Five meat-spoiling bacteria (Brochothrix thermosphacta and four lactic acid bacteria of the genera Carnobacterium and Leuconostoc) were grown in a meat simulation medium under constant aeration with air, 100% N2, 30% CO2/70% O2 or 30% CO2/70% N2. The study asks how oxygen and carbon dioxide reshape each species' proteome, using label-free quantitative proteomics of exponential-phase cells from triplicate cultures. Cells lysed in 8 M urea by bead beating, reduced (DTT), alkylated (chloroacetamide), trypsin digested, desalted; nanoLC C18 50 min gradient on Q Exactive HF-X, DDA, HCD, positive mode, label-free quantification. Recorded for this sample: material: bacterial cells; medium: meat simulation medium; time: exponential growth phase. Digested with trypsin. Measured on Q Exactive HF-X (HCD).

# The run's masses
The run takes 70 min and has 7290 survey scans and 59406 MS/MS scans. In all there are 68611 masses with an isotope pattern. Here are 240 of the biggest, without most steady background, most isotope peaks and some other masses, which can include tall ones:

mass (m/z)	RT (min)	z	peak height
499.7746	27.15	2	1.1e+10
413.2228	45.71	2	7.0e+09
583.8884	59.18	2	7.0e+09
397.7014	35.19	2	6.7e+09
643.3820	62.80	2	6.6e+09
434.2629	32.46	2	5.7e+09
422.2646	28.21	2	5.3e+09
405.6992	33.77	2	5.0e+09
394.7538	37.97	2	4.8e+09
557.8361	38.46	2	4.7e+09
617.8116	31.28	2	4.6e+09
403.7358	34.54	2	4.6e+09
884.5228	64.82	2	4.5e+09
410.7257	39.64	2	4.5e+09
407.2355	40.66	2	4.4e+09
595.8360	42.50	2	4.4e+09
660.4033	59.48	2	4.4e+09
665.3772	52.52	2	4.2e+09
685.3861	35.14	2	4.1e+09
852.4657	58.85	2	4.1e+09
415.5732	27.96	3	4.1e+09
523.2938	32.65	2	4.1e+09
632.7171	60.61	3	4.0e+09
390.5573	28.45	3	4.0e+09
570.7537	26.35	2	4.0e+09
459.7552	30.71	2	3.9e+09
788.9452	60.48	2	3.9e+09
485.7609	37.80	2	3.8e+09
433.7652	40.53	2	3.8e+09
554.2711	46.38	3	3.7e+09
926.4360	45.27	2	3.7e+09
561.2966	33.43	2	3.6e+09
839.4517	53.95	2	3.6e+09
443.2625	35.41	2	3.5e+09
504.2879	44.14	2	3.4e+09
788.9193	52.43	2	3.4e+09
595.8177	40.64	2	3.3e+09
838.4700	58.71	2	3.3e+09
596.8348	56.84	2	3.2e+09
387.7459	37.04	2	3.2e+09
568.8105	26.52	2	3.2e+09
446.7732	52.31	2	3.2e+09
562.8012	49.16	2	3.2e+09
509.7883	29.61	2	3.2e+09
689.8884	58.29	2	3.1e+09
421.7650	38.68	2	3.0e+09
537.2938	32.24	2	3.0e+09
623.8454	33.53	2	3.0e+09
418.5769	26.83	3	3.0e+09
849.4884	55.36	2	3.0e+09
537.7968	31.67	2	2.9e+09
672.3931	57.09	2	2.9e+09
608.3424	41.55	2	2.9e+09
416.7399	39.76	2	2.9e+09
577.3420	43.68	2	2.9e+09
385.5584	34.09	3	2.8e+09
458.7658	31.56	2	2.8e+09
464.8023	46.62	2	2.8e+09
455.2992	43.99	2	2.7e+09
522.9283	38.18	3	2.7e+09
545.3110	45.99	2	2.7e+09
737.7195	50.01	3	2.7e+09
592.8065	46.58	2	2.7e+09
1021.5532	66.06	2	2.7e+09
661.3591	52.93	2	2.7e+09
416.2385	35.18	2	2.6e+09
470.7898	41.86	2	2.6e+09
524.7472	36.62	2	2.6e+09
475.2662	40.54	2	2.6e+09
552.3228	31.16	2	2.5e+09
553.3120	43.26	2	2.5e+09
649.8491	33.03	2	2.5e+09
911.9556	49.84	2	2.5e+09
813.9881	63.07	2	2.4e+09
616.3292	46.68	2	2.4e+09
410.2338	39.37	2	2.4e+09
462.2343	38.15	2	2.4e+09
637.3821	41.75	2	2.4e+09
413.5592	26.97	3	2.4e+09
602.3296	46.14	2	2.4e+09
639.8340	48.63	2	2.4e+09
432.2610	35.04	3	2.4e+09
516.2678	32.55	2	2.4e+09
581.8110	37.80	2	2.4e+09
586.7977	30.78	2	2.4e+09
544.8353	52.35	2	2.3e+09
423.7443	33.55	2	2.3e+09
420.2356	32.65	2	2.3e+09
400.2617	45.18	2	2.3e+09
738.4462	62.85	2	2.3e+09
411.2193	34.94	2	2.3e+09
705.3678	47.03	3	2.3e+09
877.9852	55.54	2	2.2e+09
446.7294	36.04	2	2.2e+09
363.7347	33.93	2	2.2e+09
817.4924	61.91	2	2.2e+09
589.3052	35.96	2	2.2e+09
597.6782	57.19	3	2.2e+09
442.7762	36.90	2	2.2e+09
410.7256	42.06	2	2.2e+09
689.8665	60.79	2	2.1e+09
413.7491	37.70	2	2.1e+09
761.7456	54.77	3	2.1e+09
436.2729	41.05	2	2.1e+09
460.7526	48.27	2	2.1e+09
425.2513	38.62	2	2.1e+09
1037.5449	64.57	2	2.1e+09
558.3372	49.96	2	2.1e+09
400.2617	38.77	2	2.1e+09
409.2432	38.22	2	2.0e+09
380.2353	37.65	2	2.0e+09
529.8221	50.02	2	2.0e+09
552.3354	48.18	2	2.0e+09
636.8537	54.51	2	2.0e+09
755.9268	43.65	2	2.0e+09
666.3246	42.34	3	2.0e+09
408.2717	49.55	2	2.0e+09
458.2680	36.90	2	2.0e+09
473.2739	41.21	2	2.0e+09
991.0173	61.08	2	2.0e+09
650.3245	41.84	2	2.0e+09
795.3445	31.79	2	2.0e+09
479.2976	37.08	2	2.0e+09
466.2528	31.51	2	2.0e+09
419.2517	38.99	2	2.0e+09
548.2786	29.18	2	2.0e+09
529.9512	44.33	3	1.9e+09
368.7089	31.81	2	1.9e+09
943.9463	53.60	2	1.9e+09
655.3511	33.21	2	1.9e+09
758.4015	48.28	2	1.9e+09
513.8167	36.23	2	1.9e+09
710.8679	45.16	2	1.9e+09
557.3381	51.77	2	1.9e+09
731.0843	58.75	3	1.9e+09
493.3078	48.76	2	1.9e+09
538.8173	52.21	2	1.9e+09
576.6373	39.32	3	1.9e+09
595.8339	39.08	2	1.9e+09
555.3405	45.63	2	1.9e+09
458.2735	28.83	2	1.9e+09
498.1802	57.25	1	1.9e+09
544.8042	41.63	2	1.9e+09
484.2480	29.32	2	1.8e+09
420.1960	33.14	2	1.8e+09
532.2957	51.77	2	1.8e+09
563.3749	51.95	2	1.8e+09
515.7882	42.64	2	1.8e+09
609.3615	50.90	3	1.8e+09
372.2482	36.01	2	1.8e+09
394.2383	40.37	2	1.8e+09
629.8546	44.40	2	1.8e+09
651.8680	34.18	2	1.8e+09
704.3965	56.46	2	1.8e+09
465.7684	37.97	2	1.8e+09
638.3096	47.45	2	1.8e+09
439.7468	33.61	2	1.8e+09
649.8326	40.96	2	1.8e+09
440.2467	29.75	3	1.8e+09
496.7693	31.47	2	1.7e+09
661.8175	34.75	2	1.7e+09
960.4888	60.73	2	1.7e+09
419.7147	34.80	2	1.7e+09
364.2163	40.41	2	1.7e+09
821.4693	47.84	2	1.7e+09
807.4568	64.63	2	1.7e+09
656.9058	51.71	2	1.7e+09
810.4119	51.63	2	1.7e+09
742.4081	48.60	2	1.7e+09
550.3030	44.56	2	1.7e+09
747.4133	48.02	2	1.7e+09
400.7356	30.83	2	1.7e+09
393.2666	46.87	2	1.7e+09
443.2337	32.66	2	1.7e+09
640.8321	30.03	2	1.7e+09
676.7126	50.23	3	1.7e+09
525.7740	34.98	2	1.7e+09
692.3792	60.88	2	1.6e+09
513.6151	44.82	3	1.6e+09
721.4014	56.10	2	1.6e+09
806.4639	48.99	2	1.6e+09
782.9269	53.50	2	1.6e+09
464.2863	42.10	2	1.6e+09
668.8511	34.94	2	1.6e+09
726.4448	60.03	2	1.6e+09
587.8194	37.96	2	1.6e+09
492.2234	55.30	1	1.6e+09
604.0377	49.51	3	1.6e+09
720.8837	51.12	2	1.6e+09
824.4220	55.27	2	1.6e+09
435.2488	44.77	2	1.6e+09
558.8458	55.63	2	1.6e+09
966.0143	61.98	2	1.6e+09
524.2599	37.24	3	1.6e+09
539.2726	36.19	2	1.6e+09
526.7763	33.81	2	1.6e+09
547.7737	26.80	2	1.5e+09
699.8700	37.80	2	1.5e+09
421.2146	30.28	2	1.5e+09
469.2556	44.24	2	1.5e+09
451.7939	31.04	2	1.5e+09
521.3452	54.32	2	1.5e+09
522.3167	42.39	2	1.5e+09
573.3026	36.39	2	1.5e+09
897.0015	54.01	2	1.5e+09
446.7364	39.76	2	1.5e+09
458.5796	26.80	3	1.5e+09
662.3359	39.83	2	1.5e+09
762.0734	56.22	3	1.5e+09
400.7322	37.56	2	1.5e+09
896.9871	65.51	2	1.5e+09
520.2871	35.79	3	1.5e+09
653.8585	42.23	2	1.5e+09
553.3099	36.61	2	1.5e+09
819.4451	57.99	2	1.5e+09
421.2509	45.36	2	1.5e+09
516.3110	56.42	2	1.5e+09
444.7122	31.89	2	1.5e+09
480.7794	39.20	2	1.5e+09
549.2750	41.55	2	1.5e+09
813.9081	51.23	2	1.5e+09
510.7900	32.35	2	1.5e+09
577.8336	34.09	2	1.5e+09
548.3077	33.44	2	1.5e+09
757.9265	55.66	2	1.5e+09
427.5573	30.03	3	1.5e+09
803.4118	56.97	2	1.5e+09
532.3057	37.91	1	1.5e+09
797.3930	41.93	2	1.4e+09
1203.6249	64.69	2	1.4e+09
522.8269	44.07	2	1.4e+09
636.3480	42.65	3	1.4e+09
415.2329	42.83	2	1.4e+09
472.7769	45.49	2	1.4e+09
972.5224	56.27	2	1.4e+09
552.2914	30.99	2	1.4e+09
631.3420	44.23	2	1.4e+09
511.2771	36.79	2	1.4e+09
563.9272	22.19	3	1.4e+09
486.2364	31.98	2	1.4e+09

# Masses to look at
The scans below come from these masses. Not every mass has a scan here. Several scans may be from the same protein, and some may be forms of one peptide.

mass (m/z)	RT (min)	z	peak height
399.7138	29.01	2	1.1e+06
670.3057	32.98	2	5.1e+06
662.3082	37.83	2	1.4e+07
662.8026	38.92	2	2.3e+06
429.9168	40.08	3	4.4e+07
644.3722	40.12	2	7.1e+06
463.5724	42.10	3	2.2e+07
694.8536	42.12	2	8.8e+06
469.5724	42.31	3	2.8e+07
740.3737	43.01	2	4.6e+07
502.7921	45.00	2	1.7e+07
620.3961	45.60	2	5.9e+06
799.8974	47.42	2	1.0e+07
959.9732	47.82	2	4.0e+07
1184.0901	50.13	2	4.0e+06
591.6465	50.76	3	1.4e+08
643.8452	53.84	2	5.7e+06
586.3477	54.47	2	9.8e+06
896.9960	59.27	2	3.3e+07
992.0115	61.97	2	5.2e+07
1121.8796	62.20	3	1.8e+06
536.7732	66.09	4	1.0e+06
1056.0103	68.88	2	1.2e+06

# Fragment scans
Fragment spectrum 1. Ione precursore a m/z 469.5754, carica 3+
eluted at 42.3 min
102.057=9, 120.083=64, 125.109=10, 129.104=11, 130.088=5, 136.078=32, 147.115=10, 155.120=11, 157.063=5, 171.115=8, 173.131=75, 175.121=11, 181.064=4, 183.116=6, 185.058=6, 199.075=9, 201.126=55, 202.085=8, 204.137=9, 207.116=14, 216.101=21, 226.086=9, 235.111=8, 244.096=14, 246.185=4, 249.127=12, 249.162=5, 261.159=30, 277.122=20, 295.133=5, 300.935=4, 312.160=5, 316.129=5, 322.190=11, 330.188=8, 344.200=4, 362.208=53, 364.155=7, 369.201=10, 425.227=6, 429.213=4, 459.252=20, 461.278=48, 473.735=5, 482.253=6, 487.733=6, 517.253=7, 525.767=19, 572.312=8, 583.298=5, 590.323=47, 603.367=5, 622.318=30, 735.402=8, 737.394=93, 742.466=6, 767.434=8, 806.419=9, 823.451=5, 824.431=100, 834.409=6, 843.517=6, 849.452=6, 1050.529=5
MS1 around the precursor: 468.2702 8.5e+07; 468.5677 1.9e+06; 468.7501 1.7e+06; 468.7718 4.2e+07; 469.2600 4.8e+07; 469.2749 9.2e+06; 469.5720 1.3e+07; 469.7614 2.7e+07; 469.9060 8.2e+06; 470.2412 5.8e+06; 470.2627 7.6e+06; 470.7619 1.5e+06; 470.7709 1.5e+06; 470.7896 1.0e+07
ID: NEISNNLYHFR
Match probability: 90%
Lower-ranked matches: none found
Protein: Peptidyl-prolyl cis-trans isomerase (CNY62_12200, A0A1D2KVU9)
Assigned peaks: 120.083 -> imm(F) | 136.078 -> imm(Y) | 622.318 -> y4+ | 216.101 -> a2+ | 459.252 -> y3+ | 525.767 -> y8++ | 244.096 -> b2+ | 322.190 -> y2+ | 175.121 -> y1+ | 226.086 -> b2-H2O+ | 102.057 -> imm(E) | 735.402 -> y5+ | 517.253 -> y8-NH3++ | 849.452 -> y6+ | 482.253 -> y7++ | 425.227 -> y6++ | 316.129 -> internal SNN | 1050.529 -> y8+ | 473.735 -> y7-NH3++ | 429.213 -> internal ISNN

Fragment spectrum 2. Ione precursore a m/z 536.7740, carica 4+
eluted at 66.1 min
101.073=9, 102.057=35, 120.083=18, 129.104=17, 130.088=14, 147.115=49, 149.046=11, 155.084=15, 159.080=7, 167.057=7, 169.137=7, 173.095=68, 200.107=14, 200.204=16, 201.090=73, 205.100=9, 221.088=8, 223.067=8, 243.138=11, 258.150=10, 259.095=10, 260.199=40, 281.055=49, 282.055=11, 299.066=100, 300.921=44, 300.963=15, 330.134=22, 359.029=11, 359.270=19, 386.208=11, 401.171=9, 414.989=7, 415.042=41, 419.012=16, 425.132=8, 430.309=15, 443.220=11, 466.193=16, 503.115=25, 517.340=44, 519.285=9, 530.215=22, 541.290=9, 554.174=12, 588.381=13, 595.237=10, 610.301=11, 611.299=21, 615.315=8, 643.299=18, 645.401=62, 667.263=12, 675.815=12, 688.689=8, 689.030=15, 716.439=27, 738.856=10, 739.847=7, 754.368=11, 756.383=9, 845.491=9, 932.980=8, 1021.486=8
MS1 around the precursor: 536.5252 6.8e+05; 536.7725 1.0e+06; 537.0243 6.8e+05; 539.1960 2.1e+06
ID: unknown

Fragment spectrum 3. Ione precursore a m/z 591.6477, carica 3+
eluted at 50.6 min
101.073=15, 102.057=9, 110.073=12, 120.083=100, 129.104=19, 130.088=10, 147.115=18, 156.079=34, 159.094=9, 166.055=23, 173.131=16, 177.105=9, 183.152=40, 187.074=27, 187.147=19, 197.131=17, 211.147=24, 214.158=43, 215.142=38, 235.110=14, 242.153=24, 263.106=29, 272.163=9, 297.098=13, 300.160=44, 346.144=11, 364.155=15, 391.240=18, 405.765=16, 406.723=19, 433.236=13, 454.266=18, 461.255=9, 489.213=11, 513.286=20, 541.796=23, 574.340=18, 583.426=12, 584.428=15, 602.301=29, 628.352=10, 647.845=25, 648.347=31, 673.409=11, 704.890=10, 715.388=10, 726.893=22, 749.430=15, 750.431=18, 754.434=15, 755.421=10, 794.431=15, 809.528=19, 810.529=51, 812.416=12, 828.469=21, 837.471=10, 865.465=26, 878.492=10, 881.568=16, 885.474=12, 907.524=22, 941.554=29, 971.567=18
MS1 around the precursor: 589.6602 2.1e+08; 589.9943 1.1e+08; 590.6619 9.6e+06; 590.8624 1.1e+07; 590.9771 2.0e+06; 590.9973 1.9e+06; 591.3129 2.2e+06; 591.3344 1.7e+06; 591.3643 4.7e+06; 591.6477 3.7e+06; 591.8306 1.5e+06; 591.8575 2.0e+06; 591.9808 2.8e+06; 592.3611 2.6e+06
ID: unassigned

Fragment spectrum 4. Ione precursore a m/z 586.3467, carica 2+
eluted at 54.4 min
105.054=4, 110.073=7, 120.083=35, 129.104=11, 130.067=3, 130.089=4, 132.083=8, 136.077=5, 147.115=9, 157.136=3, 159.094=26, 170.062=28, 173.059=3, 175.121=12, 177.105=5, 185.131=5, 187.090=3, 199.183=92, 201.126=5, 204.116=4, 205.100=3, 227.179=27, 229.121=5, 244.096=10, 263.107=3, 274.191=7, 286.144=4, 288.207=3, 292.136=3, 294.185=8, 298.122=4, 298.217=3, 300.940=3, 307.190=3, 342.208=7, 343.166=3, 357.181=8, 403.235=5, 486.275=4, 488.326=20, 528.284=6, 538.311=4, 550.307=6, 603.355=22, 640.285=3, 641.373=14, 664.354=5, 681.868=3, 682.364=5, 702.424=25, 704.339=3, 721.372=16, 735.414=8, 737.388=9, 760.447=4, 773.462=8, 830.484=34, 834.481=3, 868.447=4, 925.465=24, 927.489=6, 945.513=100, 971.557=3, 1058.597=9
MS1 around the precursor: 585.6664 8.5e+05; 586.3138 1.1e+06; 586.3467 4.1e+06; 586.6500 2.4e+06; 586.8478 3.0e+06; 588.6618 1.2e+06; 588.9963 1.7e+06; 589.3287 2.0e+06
ID: LLDGAVDSLIR
Match probability: 99%
Lower-ranked matches: none found
Protein: 6,7-dimethyl-8-ribityllumazine synthase (ribH, A0A1D2LNM6)
Assigned peaks: 945.513 -> y9+ | 199.183 -> a2+ | 830.484 -> y8+ | 227.179 -> b2+ | 702.424 -> y6+ | 603.355 -> y5+ | 488.326 -> y4+ | 175.121 -> y1+ | 244.096 -> internal DGA | 1058.597 -> y10+ | 357.181 -> internal LDGA | 773.462 -> y7+ | 342.208 -> b3+ | 201.126 -> internal SL | 229.121 -> internal LD | 286.144 -> internal LDG | 288.207 -> y2+ | 343.166 -> internal DGAV | 173.059 -> internal DG

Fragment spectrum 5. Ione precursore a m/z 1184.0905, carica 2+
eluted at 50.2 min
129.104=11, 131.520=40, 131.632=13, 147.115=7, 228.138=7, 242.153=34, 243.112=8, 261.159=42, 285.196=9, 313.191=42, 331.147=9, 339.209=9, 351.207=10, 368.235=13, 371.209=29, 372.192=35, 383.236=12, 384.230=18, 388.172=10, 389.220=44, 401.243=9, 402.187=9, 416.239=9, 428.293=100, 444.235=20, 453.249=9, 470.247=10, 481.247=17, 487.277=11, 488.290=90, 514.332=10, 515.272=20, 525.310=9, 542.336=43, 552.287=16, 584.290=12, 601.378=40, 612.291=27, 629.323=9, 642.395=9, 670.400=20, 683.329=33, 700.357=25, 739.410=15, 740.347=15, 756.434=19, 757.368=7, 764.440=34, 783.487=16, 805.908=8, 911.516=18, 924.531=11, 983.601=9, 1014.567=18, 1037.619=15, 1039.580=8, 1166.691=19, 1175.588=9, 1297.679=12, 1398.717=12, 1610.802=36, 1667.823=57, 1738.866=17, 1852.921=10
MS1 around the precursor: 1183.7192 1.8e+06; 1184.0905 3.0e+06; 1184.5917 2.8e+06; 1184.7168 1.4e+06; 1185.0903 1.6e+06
ID: GALAMANAGPDTNGSQFYIVQNK
Match probability: 99%
Lower-ranked matches: none found
Protein: Peptidyl-prolyl cis-trans isomerase (CNY62_12200, A0A1D2KVU9)
Assigned peaks: 488.290 -> y4+ | 1667.823 -> y15+ | 389.220 -> y3+ | 261.159 -> y2+ | 313.191 -> b4+ | 601.378 -> y5+ | 1610.802 -> y14+ | 372.192 -> y3-NH3+ | 242.153 -> b3+ | 764.440 -> y6+ | 683.329 -> b8-NH3+ | 371.209 -> y3-H2O+ | 612.291 -> b7-NH3+ | 700.357 -> b8+ | 515.272 -> b6+ | 444.235 -> b5+ | 911.516 -> y7+ | 1738.866 -> y16+ | 552.287 -> internal QFYI | 740.347 -> b9-NH3+ | 1398.717 -> y12+ | 1297.679 -> y11+ | 129.104 -> y1-H2O+ | 487.277 -> a6+ | 388.172 -> internal AMAN | 1852.921 -> y17+ | 416.239 -> a5+ | 285.196 -> a4+ | 629.323 -> b7+ | 1175.588 -> precursor-NH3++ | 1039.580 -> y8+ | 243.112 -> internal QN | 805.908 -> y14++ | 147.115 -> y1+ | 228.138 -> internal VQ

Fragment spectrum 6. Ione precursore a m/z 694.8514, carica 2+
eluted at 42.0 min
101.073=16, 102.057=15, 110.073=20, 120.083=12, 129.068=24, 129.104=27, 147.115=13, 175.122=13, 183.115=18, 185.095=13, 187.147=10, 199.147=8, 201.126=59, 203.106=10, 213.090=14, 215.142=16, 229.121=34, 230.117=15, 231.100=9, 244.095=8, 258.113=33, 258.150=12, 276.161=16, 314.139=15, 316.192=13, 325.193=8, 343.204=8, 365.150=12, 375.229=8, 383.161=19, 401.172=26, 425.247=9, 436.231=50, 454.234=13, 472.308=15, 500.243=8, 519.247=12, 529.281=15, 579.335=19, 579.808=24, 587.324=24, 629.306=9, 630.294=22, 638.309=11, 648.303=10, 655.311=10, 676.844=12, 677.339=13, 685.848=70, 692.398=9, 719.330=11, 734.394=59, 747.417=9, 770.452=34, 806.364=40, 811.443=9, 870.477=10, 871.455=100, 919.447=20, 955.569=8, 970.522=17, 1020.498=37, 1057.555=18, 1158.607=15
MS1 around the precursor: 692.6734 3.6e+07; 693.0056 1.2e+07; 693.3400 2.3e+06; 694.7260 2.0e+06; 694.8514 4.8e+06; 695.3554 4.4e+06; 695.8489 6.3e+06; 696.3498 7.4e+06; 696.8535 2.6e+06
ID: ETTSVHFDRPSL
Match probability: 99%
Lower-ranked matches: none found
Protein: Nicotinate phosphoribosyltransferase (CNY62_01005, A0A1D2LI65)
Assigned peaks: 871.455 -> y7+ | 685.848 -> precursor-H2O++ | 201.126 -> y2-H2O+ | 734.394 -> y6+ | 436.231 -> y7++ | 401.172 -> b4-H2O+ | 579.808 -> y10++ | 587.324 -> y5+ | 110.073 -> imm(H) | 1057.555 -> y9+ | 970.522 -> y8+ | 314.139 -> b3-H2O+ | 1158.607 -> y10+ | 529.281 -> y9++ | 102.057 -> a1+ | 213.090 -> b2-H2O+ | 185.095 -> internal PS | 316.192 -> y3+ | 120.083 -> imm(F) | 655.311 -> b6+ | 203.106 -> a2+ | 629.306 -> b11++ | 231.100 -> b2+ | 500.243 -> b5-H2O+
Further peaks fit a co-eluting peptide: GAEITISAEGADEK (2+), giving 129.068 -> b2+ | 147.115 -> y1+ | 258.113 -> b3+ | 276.161 -> y2+ | 519.247 -> y5+ | 719.330 -> y7+ | 806.364 -> y8+ | 919.447 -> y9+ | 1020.498 -> y10+

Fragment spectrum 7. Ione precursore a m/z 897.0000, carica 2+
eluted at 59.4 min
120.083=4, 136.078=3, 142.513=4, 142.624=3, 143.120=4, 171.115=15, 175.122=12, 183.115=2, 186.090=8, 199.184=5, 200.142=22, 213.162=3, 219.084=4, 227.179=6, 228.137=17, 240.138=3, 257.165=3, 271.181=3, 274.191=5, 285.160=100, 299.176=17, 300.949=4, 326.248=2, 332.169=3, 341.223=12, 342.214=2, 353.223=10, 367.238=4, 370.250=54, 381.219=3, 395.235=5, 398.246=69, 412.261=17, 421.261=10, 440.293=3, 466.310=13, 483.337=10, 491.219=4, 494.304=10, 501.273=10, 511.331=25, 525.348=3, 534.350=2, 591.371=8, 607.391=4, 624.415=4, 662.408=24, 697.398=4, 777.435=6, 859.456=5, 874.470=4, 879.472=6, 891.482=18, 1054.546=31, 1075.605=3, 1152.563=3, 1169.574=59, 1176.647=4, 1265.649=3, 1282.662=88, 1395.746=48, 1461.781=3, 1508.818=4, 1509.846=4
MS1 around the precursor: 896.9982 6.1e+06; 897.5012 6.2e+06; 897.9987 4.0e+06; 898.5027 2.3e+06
ID: VANIIIDYNDAGLFVR
Match probability: 99%
Lower-ranked matches: none found
Protein: DUF779 domain-containing protein (BTBSAS_160029, A0A1D2LQ05)
Assigned peaks: 285.160 -> b3+ | 1282.662 -> y11+ | 398.246 -> b4+ | 1169.574 -> y10+ | 370.250 -> a4+ | 1395.746 -> y12+ | 1054.546 -> y9+ | 511.331 -> b5+ | 662.408 -> y6+ | 200.142 -> internal NI-CO | 891.482 -> y8+ | 299.176 -> internal ANI | 228.137 -> internal NI | 412.261 -> internal ANII | 171.115 -> b2+ | 341.223 -> internal NII | 175.122 -> y1+ | 483.337 -> a5+ | 494.304 -> b5-NH3+ | 421.261 -> y3+ | 591.371 -> y5+ | 186.090 -> internal AN | 777.435 -> y7+ | 227.179 -> internal II | 274.191 -> y2+ | 199.184 -> internal II-CO | 143.120 -> a2+ | 120.083 -> imm(F) | 624.415 -> b6+ | 607.391 -> b6-NH3+ | 136.078 -> imm(Y) | 257.165 -> a3+ | 381.219 -> b4-NH3+ | 534.350 -> y4+

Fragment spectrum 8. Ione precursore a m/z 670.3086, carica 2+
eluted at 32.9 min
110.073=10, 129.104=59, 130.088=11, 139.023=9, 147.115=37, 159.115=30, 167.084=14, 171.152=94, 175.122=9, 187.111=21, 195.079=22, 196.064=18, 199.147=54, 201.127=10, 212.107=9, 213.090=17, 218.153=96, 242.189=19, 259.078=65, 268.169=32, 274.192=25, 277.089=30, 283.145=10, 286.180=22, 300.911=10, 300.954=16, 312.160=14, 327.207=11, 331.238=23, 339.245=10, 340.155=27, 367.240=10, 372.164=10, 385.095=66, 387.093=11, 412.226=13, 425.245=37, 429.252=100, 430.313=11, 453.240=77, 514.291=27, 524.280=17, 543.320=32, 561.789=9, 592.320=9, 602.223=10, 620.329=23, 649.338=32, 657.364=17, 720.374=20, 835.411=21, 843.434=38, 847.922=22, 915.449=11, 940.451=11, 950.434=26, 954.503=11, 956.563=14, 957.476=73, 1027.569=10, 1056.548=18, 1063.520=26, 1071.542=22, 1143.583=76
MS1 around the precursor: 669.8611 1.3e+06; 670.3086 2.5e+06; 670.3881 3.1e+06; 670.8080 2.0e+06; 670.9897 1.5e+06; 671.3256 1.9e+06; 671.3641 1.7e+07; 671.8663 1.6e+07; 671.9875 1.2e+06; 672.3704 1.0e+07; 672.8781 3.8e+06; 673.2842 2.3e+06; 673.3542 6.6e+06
ID: EM[+15.9949]LDDAGYPNAK
Match probability: 99%
Lower-ranked matches: none found
Protein: Nicotinate phosphoribosyltransferase (CNY62_01005, A0A1D2LI65)
Assigned peaks: 429.252 -> y4+ | 218.153 -> y2+ | 259.078 -> b2-H2O+ | 129.104 -> y1-H2O+ | 147.115 -> y1+ | 649.338 -> y6+ | 277.089 -> b2+ | 950.434 -> y9+ | 1063.520 -> y10+ | 835.411 -> y8+ | 720.374 -> y7+ | 213.090 -> b2-CH4SO+ | 412.226 -> y4-NH3+ | 130.088 -> y1-NH3+ | 602.223 -> b5-H2O+ | 372.164 -> b3-H2O+ | 201.127 -> y2-NH3+ | 283.145 -> internal PNA | 592.320 -> y5+

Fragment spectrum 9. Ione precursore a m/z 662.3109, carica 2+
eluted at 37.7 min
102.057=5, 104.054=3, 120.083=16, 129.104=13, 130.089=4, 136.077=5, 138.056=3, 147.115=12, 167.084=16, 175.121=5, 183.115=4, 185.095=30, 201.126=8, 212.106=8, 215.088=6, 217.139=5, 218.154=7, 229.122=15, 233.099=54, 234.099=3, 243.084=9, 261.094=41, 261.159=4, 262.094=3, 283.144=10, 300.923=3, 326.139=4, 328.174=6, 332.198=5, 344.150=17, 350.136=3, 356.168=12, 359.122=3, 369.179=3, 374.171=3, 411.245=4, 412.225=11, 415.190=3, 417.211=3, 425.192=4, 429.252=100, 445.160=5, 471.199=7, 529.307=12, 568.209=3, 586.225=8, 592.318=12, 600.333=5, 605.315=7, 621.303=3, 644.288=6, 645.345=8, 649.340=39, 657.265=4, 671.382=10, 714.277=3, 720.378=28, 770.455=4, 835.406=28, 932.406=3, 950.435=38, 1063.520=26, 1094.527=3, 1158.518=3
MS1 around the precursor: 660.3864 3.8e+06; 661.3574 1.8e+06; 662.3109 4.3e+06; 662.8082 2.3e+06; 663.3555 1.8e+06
Relative to scan 8, this peptide measures about 16.00 Da lighter. Shared peaks include scan 8's y2+, y4+, y5+, y6+, y7+, y8+, y9+ and y10+. Shifted by that mass: that scan's b2+ to 261.094.
ID: EMLDDAGYPNAK
Match probability: 99%
Lower-ranked matches: none found
Protein: Nicotinate phosphoribosyltransferase (CNY62_01005, A0A1D2LI65)
Assigned peaks: 429.252 -> y4+ | 233.099 -> a2+ | 261.094 -> b2+ | 649.340 -> y6+ | 950.435 -> y9+ | 720.378 -> y7+ | 835.406 -> y8+ | 1063.520 -> y10+ | 344.150 -> internal LDD | 229.122 -> internal LD | 129.104 -> y1-H2O+ | 356.168 -> b3-H2O+ | 592.318 -> y5+ | 147.115 -> y1+ | 412.225 -> y4-NH3+ | 283.144 -> internal PNA | 243.084 -> b2-H2O+ | 586.225 -> b5-H2O+ | 212.106 -> internal PN | 201.126 -> y2-NH3+ | 218.154 -> y2+ | 471.199 -> b4-H2O+ | 332.198 -> y3+ | 136.077 -> imm(Y) | 102.057 -> a1+ | 657.265 -> b6-H2O+ | 130.089 -> y1-NH3+ | 411.245 -> y4-H2O+ | 415.190 -> internal LDDA | 104.054 -> imm(M)

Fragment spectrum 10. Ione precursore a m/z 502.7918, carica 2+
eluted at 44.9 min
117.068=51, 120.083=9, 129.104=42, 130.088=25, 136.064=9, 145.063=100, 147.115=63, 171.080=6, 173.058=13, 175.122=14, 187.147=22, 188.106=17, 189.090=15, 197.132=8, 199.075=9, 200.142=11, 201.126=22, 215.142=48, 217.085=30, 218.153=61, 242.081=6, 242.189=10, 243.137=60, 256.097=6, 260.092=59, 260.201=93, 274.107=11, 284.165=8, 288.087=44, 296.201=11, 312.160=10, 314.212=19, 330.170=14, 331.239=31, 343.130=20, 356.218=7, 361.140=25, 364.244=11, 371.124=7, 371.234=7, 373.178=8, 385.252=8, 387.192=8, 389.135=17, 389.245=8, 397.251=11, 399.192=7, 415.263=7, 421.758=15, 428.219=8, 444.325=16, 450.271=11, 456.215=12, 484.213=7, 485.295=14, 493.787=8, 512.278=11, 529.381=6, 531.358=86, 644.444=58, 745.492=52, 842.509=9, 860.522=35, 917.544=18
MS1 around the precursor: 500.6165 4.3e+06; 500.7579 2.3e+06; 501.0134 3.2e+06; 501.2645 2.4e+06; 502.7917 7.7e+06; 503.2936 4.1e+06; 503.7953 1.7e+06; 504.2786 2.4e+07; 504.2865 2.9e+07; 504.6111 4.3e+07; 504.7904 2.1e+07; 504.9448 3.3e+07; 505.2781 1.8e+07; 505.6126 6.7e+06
ID: SGDTLSLIAK
Match probability: 99%
Lower-ranked matches: none found
Protein: LysM domain-containing protein (CNY62_11340, A0A1D2LCL3)
Assigned peaks: 145.063 -> b2+ | 531.358 -> y5+ | 147.115 -> y1+ | 218.153 -> y2+ | 260.092 -> b3+ | 644.444 -> y6+ | 745.492 -> y7+ | 117.068 -> a2+ | 215.142 -> internal TL | 129.104 -> y1-H2O+ | 860.522 -> y8+ | 331.239 -> y3+ | 217.085 -> internal DT | 130.088 -> y1-NH3+ | 361.140 -> b4+ | 201.126 -> y2-NH3+ | 187.147 -> internal TL-CO | 343.130 -> b4-H2O+ | 314.212 -> y3-NH3+ | 917.544 -> y9+ | 444.325 -> y4+ | 189.090 -> internal DT-CO | 421.758 -> y8-H2O++ | 330.170 -> internal DTL | 173.058 -> internal GD | 456.215 -> b5-H2O+ | 364.244 -> y7-H2O++ | 450.271 -> y9-H2O++ | 200.142 -> y2-H2O+ | 274.107 -> internal GDT | 312.160 -> internal DTL-H2O | 199.075 -> internal DT-H2O | 842.509 -> y8-H2O+ | 385.252 -> internal SLIA | 387.192 -> internal GDTL | 493.787 -> precursor-H2O++ | 197.132 -> internal TL-H2O | 415.263 -> internal TLSL | 256.097 -> internal GDT-H2O | 242.081 -> b3-H2O+

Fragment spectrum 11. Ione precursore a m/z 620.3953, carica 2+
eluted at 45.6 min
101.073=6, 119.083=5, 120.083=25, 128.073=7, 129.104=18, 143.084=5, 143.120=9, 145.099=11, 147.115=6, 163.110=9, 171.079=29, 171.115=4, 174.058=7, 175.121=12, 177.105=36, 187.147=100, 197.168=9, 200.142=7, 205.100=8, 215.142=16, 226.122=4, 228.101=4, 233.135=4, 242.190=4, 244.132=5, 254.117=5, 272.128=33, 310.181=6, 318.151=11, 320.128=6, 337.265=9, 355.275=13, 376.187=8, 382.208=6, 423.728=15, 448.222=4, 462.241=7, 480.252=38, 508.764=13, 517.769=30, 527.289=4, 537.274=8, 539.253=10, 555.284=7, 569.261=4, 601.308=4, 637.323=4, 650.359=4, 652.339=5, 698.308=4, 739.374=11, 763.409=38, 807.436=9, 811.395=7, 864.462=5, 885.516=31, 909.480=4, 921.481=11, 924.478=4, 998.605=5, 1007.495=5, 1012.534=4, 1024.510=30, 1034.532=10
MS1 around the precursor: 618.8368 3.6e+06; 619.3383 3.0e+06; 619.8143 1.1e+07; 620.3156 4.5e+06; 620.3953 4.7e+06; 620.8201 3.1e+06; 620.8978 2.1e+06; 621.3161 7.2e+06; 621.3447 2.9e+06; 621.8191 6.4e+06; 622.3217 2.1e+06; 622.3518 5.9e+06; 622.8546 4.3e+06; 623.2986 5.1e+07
ID: KLIPATLELGGK
Match probability: 90%
Lower-ranked matches: none found
Protein: Putative aldehyde dehydrogenase AldA (BTBSAS_90104, A0A1D2JTI4)
Assigned peaks: 885.516 -> y9+ | 129.104 -> y1-H2O+ | 355.275 -> b3+ | 337.265 -> b3-H2O+ | 147.115 -> y1+ | 244.132 -> y3-NH3+ | 998.605 -> y10+ | 242.190 -> b2+
Further peaks fit a co-eluting peptide: TLNGLSLYNDK (2+), giving 215.142 -> b2+ | 376.187 -> y3+ | 539.253 -> y4+ | 652.339 -> y5+ | 739.374 -> y6+ | 909.480 -> y8+

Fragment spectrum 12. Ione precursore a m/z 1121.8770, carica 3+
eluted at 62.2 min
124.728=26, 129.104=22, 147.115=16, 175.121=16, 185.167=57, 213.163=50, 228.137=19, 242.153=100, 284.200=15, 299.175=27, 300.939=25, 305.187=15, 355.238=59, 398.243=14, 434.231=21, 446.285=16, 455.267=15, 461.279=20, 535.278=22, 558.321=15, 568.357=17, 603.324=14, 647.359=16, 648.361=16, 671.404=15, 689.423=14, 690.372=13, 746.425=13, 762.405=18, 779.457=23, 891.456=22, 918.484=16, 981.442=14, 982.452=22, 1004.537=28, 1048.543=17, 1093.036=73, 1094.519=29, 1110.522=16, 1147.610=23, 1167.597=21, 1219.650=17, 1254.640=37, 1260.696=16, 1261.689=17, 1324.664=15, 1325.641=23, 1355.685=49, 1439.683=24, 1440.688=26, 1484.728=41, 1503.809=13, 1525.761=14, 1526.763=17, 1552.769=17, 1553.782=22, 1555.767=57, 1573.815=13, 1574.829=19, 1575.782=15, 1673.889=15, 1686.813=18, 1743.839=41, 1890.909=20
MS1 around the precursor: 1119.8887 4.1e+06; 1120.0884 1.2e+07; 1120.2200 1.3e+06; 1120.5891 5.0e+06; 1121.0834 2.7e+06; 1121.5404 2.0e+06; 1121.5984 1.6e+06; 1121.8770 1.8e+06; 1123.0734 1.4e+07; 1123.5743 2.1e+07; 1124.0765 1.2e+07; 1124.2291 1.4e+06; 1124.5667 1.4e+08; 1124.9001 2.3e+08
ID: IVASNDLDENMIMHLM[+15.9949]AQNAC[+57.0215]IDVWGVGTK selected as M+2
Match probability: 20%
Lower-ranked matches: IVASNDLDENMIM[+15.9949]HLMAQNAC[+57.0215]IDVWGVGTK selected as M+2 - 10%; IVASNDLDENM[+15.9949]IMHLMAQN[+0.9840]AC[+57.0215]IDVWGVGTK selected as M+1 - 10%; IVASNDLDENM[+15.9949]IMHLMAQNAC[+57.0215]IDVWGVGTK selected as M+2 - 10%
Protein: Nicotinate phosphoribosyltransferase (CNY62_01005, A0A1D2LI65), if the peptide is right
Assigned peaks (best match): 185.167 -> a2+ | 213.163 -> b2+ | 129.104 -> y1-H2O+ | 461.279 -> y5+ | 648.361 -> y6+ M+1 | 647.359 -> y6+ | 147.115 -> y1+ | 305.187 -> y3+ | 284.200 -> b3+ | 746.425 -> y7+

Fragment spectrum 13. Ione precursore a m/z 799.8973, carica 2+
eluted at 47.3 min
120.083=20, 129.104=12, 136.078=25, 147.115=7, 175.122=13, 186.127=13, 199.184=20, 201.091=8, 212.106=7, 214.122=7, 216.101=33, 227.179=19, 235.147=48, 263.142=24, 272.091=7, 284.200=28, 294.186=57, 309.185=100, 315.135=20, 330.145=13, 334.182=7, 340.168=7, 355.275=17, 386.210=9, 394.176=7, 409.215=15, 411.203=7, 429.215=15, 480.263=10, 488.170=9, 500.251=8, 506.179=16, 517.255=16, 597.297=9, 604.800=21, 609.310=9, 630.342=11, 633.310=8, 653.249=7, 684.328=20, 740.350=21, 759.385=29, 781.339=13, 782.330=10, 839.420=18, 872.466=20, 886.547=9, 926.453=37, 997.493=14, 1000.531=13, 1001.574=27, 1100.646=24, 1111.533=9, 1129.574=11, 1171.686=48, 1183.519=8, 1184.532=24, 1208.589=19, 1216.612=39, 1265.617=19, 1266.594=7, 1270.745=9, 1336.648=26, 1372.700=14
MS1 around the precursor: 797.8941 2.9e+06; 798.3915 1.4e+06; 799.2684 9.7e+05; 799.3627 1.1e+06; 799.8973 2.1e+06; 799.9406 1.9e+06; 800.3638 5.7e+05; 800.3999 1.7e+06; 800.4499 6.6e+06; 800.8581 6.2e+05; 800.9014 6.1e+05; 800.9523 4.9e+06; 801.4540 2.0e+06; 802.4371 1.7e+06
ID: YVAGPNASVMEFGTR
Match probability: 99%
Lower-ranked matches: none found
Protein: Nicotinate phosphoribosyltransferase (CNY62_01005, A0A1D2LI65)
Assigned peaks: 235.147 -> a2+ | 926.453 -> y8+ | 1336.648 -> y13+ | 136.078 -> imm(Y) | 263.142 -> b2+ | 740.350 -> y6+ | 604.800 -> y11++ | 120.083 -> imm(F) | 1208.589 -> y11+ | 1265.617 -> y12+ | 839.420 -> y7+ | 997.493 -> y9+ | 175.122 -> y1+ | 480.263 -> y4+ | 609.310 -> y5+ | 1111.533 -> y10+ | 633.310 -> y12++ | 1266.594 -> b12+ | 411.203 -> y7-H2O++ | 340.168 -> internal AGPN | 334.182 -> b3+
Further peaks fit a co-eluting peptide: LLGVSEQIEINNNR (2+), giving 227.179 -> b2+ | 284.200 -> b3+ | 517.255 -> y4+ | 630.342 -> y5+ | 759.385 -> y6+ | 872.466 -> y7+ | 1000.531 -> y8+ | 1129.574 -> y9+ | 1216.612 -> y10+ | 1372.700 -> y12+

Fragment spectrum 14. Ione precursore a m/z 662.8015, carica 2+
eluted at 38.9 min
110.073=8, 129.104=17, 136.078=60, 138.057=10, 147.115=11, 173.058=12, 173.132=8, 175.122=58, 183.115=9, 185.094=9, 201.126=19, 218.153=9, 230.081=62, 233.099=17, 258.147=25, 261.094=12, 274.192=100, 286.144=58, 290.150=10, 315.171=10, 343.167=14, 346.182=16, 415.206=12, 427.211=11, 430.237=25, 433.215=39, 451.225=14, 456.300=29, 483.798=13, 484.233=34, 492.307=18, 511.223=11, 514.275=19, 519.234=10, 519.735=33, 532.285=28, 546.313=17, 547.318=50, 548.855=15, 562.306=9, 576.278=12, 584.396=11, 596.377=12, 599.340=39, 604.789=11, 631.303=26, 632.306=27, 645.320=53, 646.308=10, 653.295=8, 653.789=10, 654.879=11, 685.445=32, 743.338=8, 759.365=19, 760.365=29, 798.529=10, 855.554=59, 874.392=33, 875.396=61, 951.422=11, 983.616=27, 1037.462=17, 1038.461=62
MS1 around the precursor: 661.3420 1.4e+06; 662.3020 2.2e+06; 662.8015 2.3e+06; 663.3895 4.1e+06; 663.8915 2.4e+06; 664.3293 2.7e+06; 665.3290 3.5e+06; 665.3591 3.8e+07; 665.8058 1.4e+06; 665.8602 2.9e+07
ID: EMLDDAGYPN[+0.9840]AK
Match probability: 45%
Lower-ranked matches: none found
Protein: Nicotinate phosphoribosyltransferase (CNY62_01005, A0A1D2LI65), if the peptide is right
Assigned peaks: 136.078 -> imm(Y) | 430.237 -> y4+ | 201.126 -> y2-NH3+ | 129.104 -> y1-H2O+ | 233.099 -> a2+ | 346.182 -> a3+ | 261.094 -> b2+ | 576.278 -> y5-NH3+ | 951.422 -> y9+ | 147.115 -> y1+ | 315.171 -> y3-H2O+ | 653.789 -> precursor-H2O++ | 218.153 -> y2+

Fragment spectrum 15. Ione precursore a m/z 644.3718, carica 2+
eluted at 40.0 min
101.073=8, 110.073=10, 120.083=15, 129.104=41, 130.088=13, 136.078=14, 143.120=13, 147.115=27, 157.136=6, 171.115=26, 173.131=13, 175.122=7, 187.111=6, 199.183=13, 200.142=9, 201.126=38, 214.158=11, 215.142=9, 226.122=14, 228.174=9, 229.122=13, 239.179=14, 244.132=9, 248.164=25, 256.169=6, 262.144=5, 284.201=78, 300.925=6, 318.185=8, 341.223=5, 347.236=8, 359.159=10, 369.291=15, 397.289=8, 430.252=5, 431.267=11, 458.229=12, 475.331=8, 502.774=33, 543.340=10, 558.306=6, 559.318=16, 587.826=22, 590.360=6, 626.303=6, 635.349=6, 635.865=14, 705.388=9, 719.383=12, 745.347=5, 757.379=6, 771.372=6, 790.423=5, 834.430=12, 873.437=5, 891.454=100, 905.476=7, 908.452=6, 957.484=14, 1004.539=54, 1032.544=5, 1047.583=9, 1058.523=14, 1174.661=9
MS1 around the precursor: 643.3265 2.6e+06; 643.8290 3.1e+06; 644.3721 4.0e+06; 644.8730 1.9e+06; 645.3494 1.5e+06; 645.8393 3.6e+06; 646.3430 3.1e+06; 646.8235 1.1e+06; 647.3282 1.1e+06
ID: IGILGEDDKVTK
Match probability: 99%
Lower-ranked matches: none found
Protein: Phage tail protein (CNY62_02440, A0A1D2K9D6)
Assigned peaks: 891.454 -> y8+ | 284.201 -> b3+ | 1004.539 -> y9+ | 129.104 -> y1-H2O+ | 201.126 -> internal VT | 502.774 -> y9++ | 147.115 -> y1+ | 171.115 -> b2+ | 248.164 -> y2+ | 587.826 -> y11++ | 559.318 -> y10++ | 369.291 -> a4+ | 143.120 -> a2+ | 173.131 -> internal VT-CO | 130.088 -> y1-NH3+ | 458.229 -> internal DDKV | 834.430 -> y7+ | 359.159 -> internal DDK | 705.388 -> y6+ | 244.132 -> internal DK | 228.174 -> internal KV | 397.289 -> b4+ | 475.331 -> y4+ | 347.236 -> y3+ | 590.360 -> y5+ | 873.437 -> y8-H2O+ | 341.223 -> internal GILG

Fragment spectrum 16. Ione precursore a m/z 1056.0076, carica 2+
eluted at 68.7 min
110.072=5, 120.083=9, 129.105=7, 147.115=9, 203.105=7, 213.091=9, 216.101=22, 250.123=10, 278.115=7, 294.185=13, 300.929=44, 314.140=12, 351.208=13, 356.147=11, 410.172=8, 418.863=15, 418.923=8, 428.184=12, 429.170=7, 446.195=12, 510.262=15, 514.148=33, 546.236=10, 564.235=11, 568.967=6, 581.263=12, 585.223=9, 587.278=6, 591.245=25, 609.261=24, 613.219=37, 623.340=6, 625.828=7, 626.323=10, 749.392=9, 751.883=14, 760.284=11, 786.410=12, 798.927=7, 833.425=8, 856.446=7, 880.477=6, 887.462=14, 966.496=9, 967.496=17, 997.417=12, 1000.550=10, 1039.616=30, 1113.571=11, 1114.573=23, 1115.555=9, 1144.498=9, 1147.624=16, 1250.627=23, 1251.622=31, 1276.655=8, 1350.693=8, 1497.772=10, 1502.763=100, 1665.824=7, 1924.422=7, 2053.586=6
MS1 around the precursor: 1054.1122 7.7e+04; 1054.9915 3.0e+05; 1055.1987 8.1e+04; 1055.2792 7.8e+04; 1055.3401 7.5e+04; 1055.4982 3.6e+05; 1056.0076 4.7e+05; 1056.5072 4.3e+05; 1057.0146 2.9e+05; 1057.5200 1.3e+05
ID: ETTNYPEEFLTYLSEFK
Match probability: 99%
Lower-ranked matches: none found
Protein: Nicotinate phosphoribosyltransferase (CNY62_01005, A0A1D2LI65)
Assigned peaks: 1502.763 -> y12+ | 591.245 -> b5-H2O+ | 609.261 -> b5+ | 1147.624 -> y9+ | 510.262 -> y4+ | 887.462 -> y7+ | 751.883 -> y12++ | 294.185 -> y2+ | 581.263 -> a5+ | 446.195 -> b4+ | 314.140 -> b3-H2O+ | 428.184 -> b4-H2O+ | 786.410 -> y6+ | 356.147 -> internal PEE | 1000.550 -> y8+ | 213.091 -> b2-H2O+ | 120.083 -> imm(F) | 147.115 -> y1+ | 1276.655 -> y10+ | 833.425 -> y13++ | 1665.824 -> y13+ | 429.170 -> b4-NH3+ | 129.105 -> y1-H2O+ | 203.105 -> a2+ | 623.340 -> y5+

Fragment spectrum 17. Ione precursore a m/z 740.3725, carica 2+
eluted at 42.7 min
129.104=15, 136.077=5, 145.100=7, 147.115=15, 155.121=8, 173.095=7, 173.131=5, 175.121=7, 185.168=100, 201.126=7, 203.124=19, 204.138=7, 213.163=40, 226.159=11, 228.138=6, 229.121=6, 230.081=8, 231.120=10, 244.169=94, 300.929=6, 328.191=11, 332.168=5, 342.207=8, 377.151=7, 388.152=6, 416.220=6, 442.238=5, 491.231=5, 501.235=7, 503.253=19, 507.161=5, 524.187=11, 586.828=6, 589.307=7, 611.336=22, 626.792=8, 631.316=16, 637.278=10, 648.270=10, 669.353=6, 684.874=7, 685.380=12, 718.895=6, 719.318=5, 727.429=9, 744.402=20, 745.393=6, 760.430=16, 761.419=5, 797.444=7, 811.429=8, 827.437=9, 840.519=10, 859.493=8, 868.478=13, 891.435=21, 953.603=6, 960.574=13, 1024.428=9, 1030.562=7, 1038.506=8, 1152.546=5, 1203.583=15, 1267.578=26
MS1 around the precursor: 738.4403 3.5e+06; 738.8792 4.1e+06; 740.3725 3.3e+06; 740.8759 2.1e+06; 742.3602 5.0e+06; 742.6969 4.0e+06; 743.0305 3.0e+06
ID: VIDNFM[+15.9949]IQSGDPK
Match probability: 99%
Lower-ranked matches: none found
Protein: Peptidyl-prolyl cis-trans isomerase (CNY62_12200, A0A1D2KVU9)
Assigned peaks: 185.168 -> a2+ | 244.169 -> y2+ | 213.163 -> b2+ | 1267.578 -> y11+ | 891.435 -> y8+ | 744.402 -> y7+ | 503.253 -> y5+ | 631.316 -> y6+ | 129.104 -> y1-H2O+ | 147.115 -> y1+ | 1203.583 -> y11-CH4SO+ | 328.191 -> b3+ | 524.187 -> internal DNFM[+15.9949] | 226.159 -> y2-H2O+ | 827.437 -> y8-CH4SO+ | 230.081 -> internal DN | 1038.506 -> y9+ | 201.126 -> internal ID-CO | 377.151 -> internal DNF | 589.307 -> b5+ | 388.152 -> internal QSGD | 416.220 -> y4+ | 229.121 -> internal ID | 1152.546 -> y10+ | 442.238 -> b4+ | 719.318 -> b6-NH3+

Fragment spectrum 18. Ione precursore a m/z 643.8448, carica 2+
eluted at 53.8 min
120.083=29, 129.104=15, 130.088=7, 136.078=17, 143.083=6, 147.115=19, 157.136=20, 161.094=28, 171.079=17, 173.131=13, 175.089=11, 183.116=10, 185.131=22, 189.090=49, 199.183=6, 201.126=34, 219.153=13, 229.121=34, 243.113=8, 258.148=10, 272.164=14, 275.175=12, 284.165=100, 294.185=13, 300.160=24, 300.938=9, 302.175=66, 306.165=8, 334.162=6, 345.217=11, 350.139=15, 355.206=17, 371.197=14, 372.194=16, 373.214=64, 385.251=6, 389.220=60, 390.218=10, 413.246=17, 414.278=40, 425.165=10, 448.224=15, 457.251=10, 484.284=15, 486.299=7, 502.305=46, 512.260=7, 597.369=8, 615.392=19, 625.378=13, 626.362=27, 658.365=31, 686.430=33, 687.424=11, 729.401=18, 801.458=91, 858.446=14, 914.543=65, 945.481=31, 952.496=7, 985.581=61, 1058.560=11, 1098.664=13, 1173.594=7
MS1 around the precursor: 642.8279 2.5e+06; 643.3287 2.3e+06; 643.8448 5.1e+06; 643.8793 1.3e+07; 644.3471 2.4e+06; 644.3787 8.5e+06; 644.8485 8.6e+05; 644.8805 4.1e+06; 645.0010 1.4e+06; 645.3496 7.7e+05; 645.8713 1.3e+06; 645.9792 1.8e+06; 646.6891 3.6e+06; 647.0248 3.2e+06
ID: LDLSEAPIWDK
Match probability: 99%
Lower-ranked matches: none found
Protein: SulP family inorganic anion transporter (CNY62_05140, A0A1D2LPZ2)
Assigned peaks: 201.126 -> a2+ | 229.121 -> b2+ | 658.365 -> y5+ | 945.481 -> y8+ | 147.115 -> y1+ | 729.401 -> y6+ | 448.224 -> y3+ | 129.104 -> y1-H2O+ | 858.446 -> y7+ | 1058.560 -> y9+ | 130.088 -> y1-NH3+ | 1173.594 -> y10+
Further peaks fit a co-eluting peptide: TSLAIDAIINQK (2+), giving 189.090 -> b2+ | 275.175 -> y2+ | 302.175 -> b3+ | 373.214 -> b4+ | 389.220 -> y3+ | 486.299 -> b5+ | 502.305 -> y4+ | 615.392 -> y5+ | 686.430 -> y6+ | 801.458 -> y7+ | 914.543 -> y8+ | 985.581 -> y9+ | 1098.664 -> y10+

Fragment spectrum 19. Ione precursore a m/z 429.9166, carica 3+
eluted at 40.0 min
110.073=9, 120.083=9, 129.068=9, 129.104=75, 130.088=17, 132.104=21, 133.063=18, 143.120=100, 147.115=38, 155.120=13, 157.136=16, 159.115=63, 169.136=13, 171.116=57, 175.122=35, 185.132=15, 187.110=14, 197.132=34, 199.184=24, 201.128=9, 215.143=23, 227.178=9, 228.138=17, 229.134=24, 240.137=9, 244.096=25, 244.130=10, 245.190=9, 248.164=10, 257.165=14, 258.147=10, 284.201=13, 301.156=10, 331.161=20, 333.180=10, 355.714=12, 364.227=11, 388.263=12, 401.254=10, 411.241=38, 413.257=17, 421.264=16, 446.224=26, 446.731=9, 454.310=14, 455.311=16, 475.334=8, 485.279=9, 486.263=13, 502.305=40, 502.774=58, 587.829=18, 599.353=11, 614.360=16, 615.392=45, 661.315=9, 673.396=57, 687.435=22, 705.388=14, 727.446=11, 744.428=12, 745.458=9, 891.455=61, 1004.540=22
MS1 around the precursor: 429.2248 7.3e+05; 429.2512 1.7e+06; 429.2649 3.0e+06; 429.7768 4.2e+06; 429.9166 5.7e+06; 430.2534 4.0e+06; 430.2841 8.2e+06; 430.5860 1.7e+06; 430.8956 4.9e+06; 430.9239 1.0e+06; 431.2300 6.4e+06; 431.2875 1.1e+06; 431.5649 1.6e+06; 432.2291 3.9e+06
Same neutral mass as scan 15, at another charge and at about the same time. Recurring here: that scan's y1+, y2+, y4+, y6+, y8+, y9+, y9++ and y11++.
ID: IGILGEDDKVTK
Match probability: 99%
Lower-ranked matches: none found
Protein: Phage tail protein (CNY62_02440, A0A1D2K9D6)
Assigned peaks: 143.120 -> a2+ | 129.104 -> y1-H2O+ | 891.455 -> y8+ | 502.774 -> y9++ | 171.116 -> b2+ | 147.115 -> y1+ | 1004.540 -> y9+ | 587.829 -> y11++ | 130.088 -> y1-NH3+ | 705.388 -> y6+ | 454.310 -> b5+ | 284.201 -> b3+ | 248.164 -> y2+ | 475.334 -> y4+

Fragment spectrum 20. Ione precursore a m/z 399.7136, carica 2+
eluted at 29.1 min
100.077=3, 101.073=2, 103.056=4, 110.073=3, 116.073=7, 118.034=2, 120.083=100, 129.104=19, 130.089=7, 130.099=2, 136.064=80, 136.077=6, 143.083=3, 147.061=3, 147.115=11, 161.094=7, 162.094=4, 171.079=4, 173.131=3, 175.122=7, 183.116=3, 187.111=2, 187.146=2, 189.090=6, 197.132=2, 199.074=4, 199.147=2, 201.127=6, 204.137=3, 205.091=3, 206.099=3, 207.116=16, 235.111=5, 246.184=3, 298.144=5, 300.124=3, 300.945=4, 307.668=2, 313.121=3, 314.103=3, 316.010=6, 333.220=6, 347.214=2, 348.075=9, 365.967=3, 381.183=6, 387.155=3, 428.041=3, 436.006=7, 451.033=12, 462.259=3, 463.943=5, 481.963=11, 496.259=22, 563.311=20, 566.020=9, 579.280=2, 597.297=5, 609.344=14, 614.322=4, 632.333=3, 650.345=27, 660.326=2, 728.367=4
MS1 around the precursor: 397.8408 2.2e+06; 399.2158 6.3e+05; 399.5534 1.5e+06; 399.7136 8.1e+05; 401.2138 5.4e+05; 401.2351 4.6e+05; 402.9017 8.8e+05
ID: FSTESVK selected as M+1
Match probability: 98%
Lower-ranked matches: none found
Protein: Phage tail protein (CNY62_02440, A0A1D2K9D6)
Assigned peaks: 120.083 -> imm(F) | 650.345 -> y6+ | 563.311 -> y5+ | 129.104 -> y1-H2O+ | 207.116 -> a2+ | 147.115 -> y1+ | 130.089 -> y1-NH3+ | 333.220 -> y3+ | 235.111 -> b2+ | 632.333 -> y6-H2O+ | 246.184 -> y2+ | 462.259 -> y4+

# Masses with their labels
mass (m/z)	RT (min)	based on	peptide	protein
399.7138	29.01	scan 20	FSTESVK selected as M+1	Phage tail protein (A0A1D2K9D6)
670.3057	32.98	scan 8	EM[+15.9949]LDDAGYPNAK	Nicotinate phosphoribosyltransferase (A0A1D2LI65)
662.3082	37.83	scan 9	EMLDDAGYPNAK	Nicotinate phosphoribosyltransferase (A0A1D2LI65)
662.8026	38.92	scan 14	EMLDDAGYPN[+0.9840]AK (only a guess)	Nicotinate phosphoribosyltransferase (A0A1D2LI65), if the peptide is right
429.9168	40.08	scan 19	IGILGEDDKVTK	Phage tail protein (A0A1D2K9D6)
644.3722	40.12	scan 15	IGILGEDDKVTK	Phage tail protein (A0A1D2K9D6)
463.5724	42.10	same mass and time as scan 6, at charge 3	ETTSVHFDRPSL	Nicotinate phosphoribosyltransferase (A0A1D2LI65)
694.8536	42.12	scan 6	ETTSVHFDRPSL	Nicotinate phosphoribosyltransferase (A0A1D2LI65)
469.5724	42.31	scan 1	NEISNNLYHFR	Peptidyl-prolyl cis-trans isomerase (A0A1D2KVU9)
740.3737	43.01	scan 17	VIDNFM[+15.9949]IQSGDPK	Peptidyl-prolyl cis-trans isomerase (A0A1D2KVU9)
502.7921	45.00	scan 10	SGDTLSLIAK	LysM domain-containing protein (A0A1D2LCL3)
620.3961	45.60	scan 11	KLIPATLELGGK	Putative aldehyde dehydrogenase AldA (A0A1D2JTI4)
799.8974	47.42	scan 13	YVAGPNASVMEFGTR	Nicotinate phosphoribosyltransferase (A0A1D2LI65)
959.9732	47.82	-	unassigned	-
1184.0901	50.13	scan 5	GALAMANAGPDTNGSQFYIVQNK	Peptidyl-prolyl cis-trans isomerase (A0A1D2KVU9)
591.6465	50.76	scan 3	unassigned	-
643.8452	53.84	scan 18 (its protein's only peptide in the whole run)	LDLSEAPIWDK	SulP family inorganic anion transporter (A0A1D2LPZ2) (rests on one peptide)
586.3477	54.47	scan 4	LLDGAVDSLIR	ribH
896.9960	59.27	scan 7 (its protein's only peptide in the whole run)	VANIIIDYNDAGLFVR	DUF779 domain-containing protein (A0A1D2LQ05) (rests on one peptide)
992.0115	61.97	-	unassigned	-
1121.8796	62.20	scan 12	IVASNDLDENMIMHLM[+15.9949]AQNAC[+57.0215]IDVWGVGTK selected as M+2 (only a guess)	Nicotinate phosphoribosyltransferase (A0A1D2LI65), if the peptide is right
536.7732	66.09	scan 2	unassigned	-
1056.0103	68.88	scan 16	ETTNYPEEFLTYLSEFK	Nicotinate phosphoribosyltransferase (A0A1D2LI65)

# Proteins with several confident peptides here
- Scans 1, 5 and 17: 3 peptides of Peptidyl-prolyl cis-trans isomerase (CNY62_12200, A0A1D2KVU9). These scans cover residues 104-116 and 132-165 of its 240 residues.
- Scans 6, 8, 9, 13 and 16: 4 peptides of Nicotinate phosphoribosyltransferase (CNY62_01005, A0A1D2LI65). These scans cover residues 78-94, 150-164, 278-289 and 486-497 of its 497 residues. Scans 12 and 14 may belong here too.
- Scans 15, 19 and 20: 2 peptides of Phage tail protein (CNY62_02440, A0A1D2K9D6). These scans cover residues 11-22 and 129-135 of its 193 residues.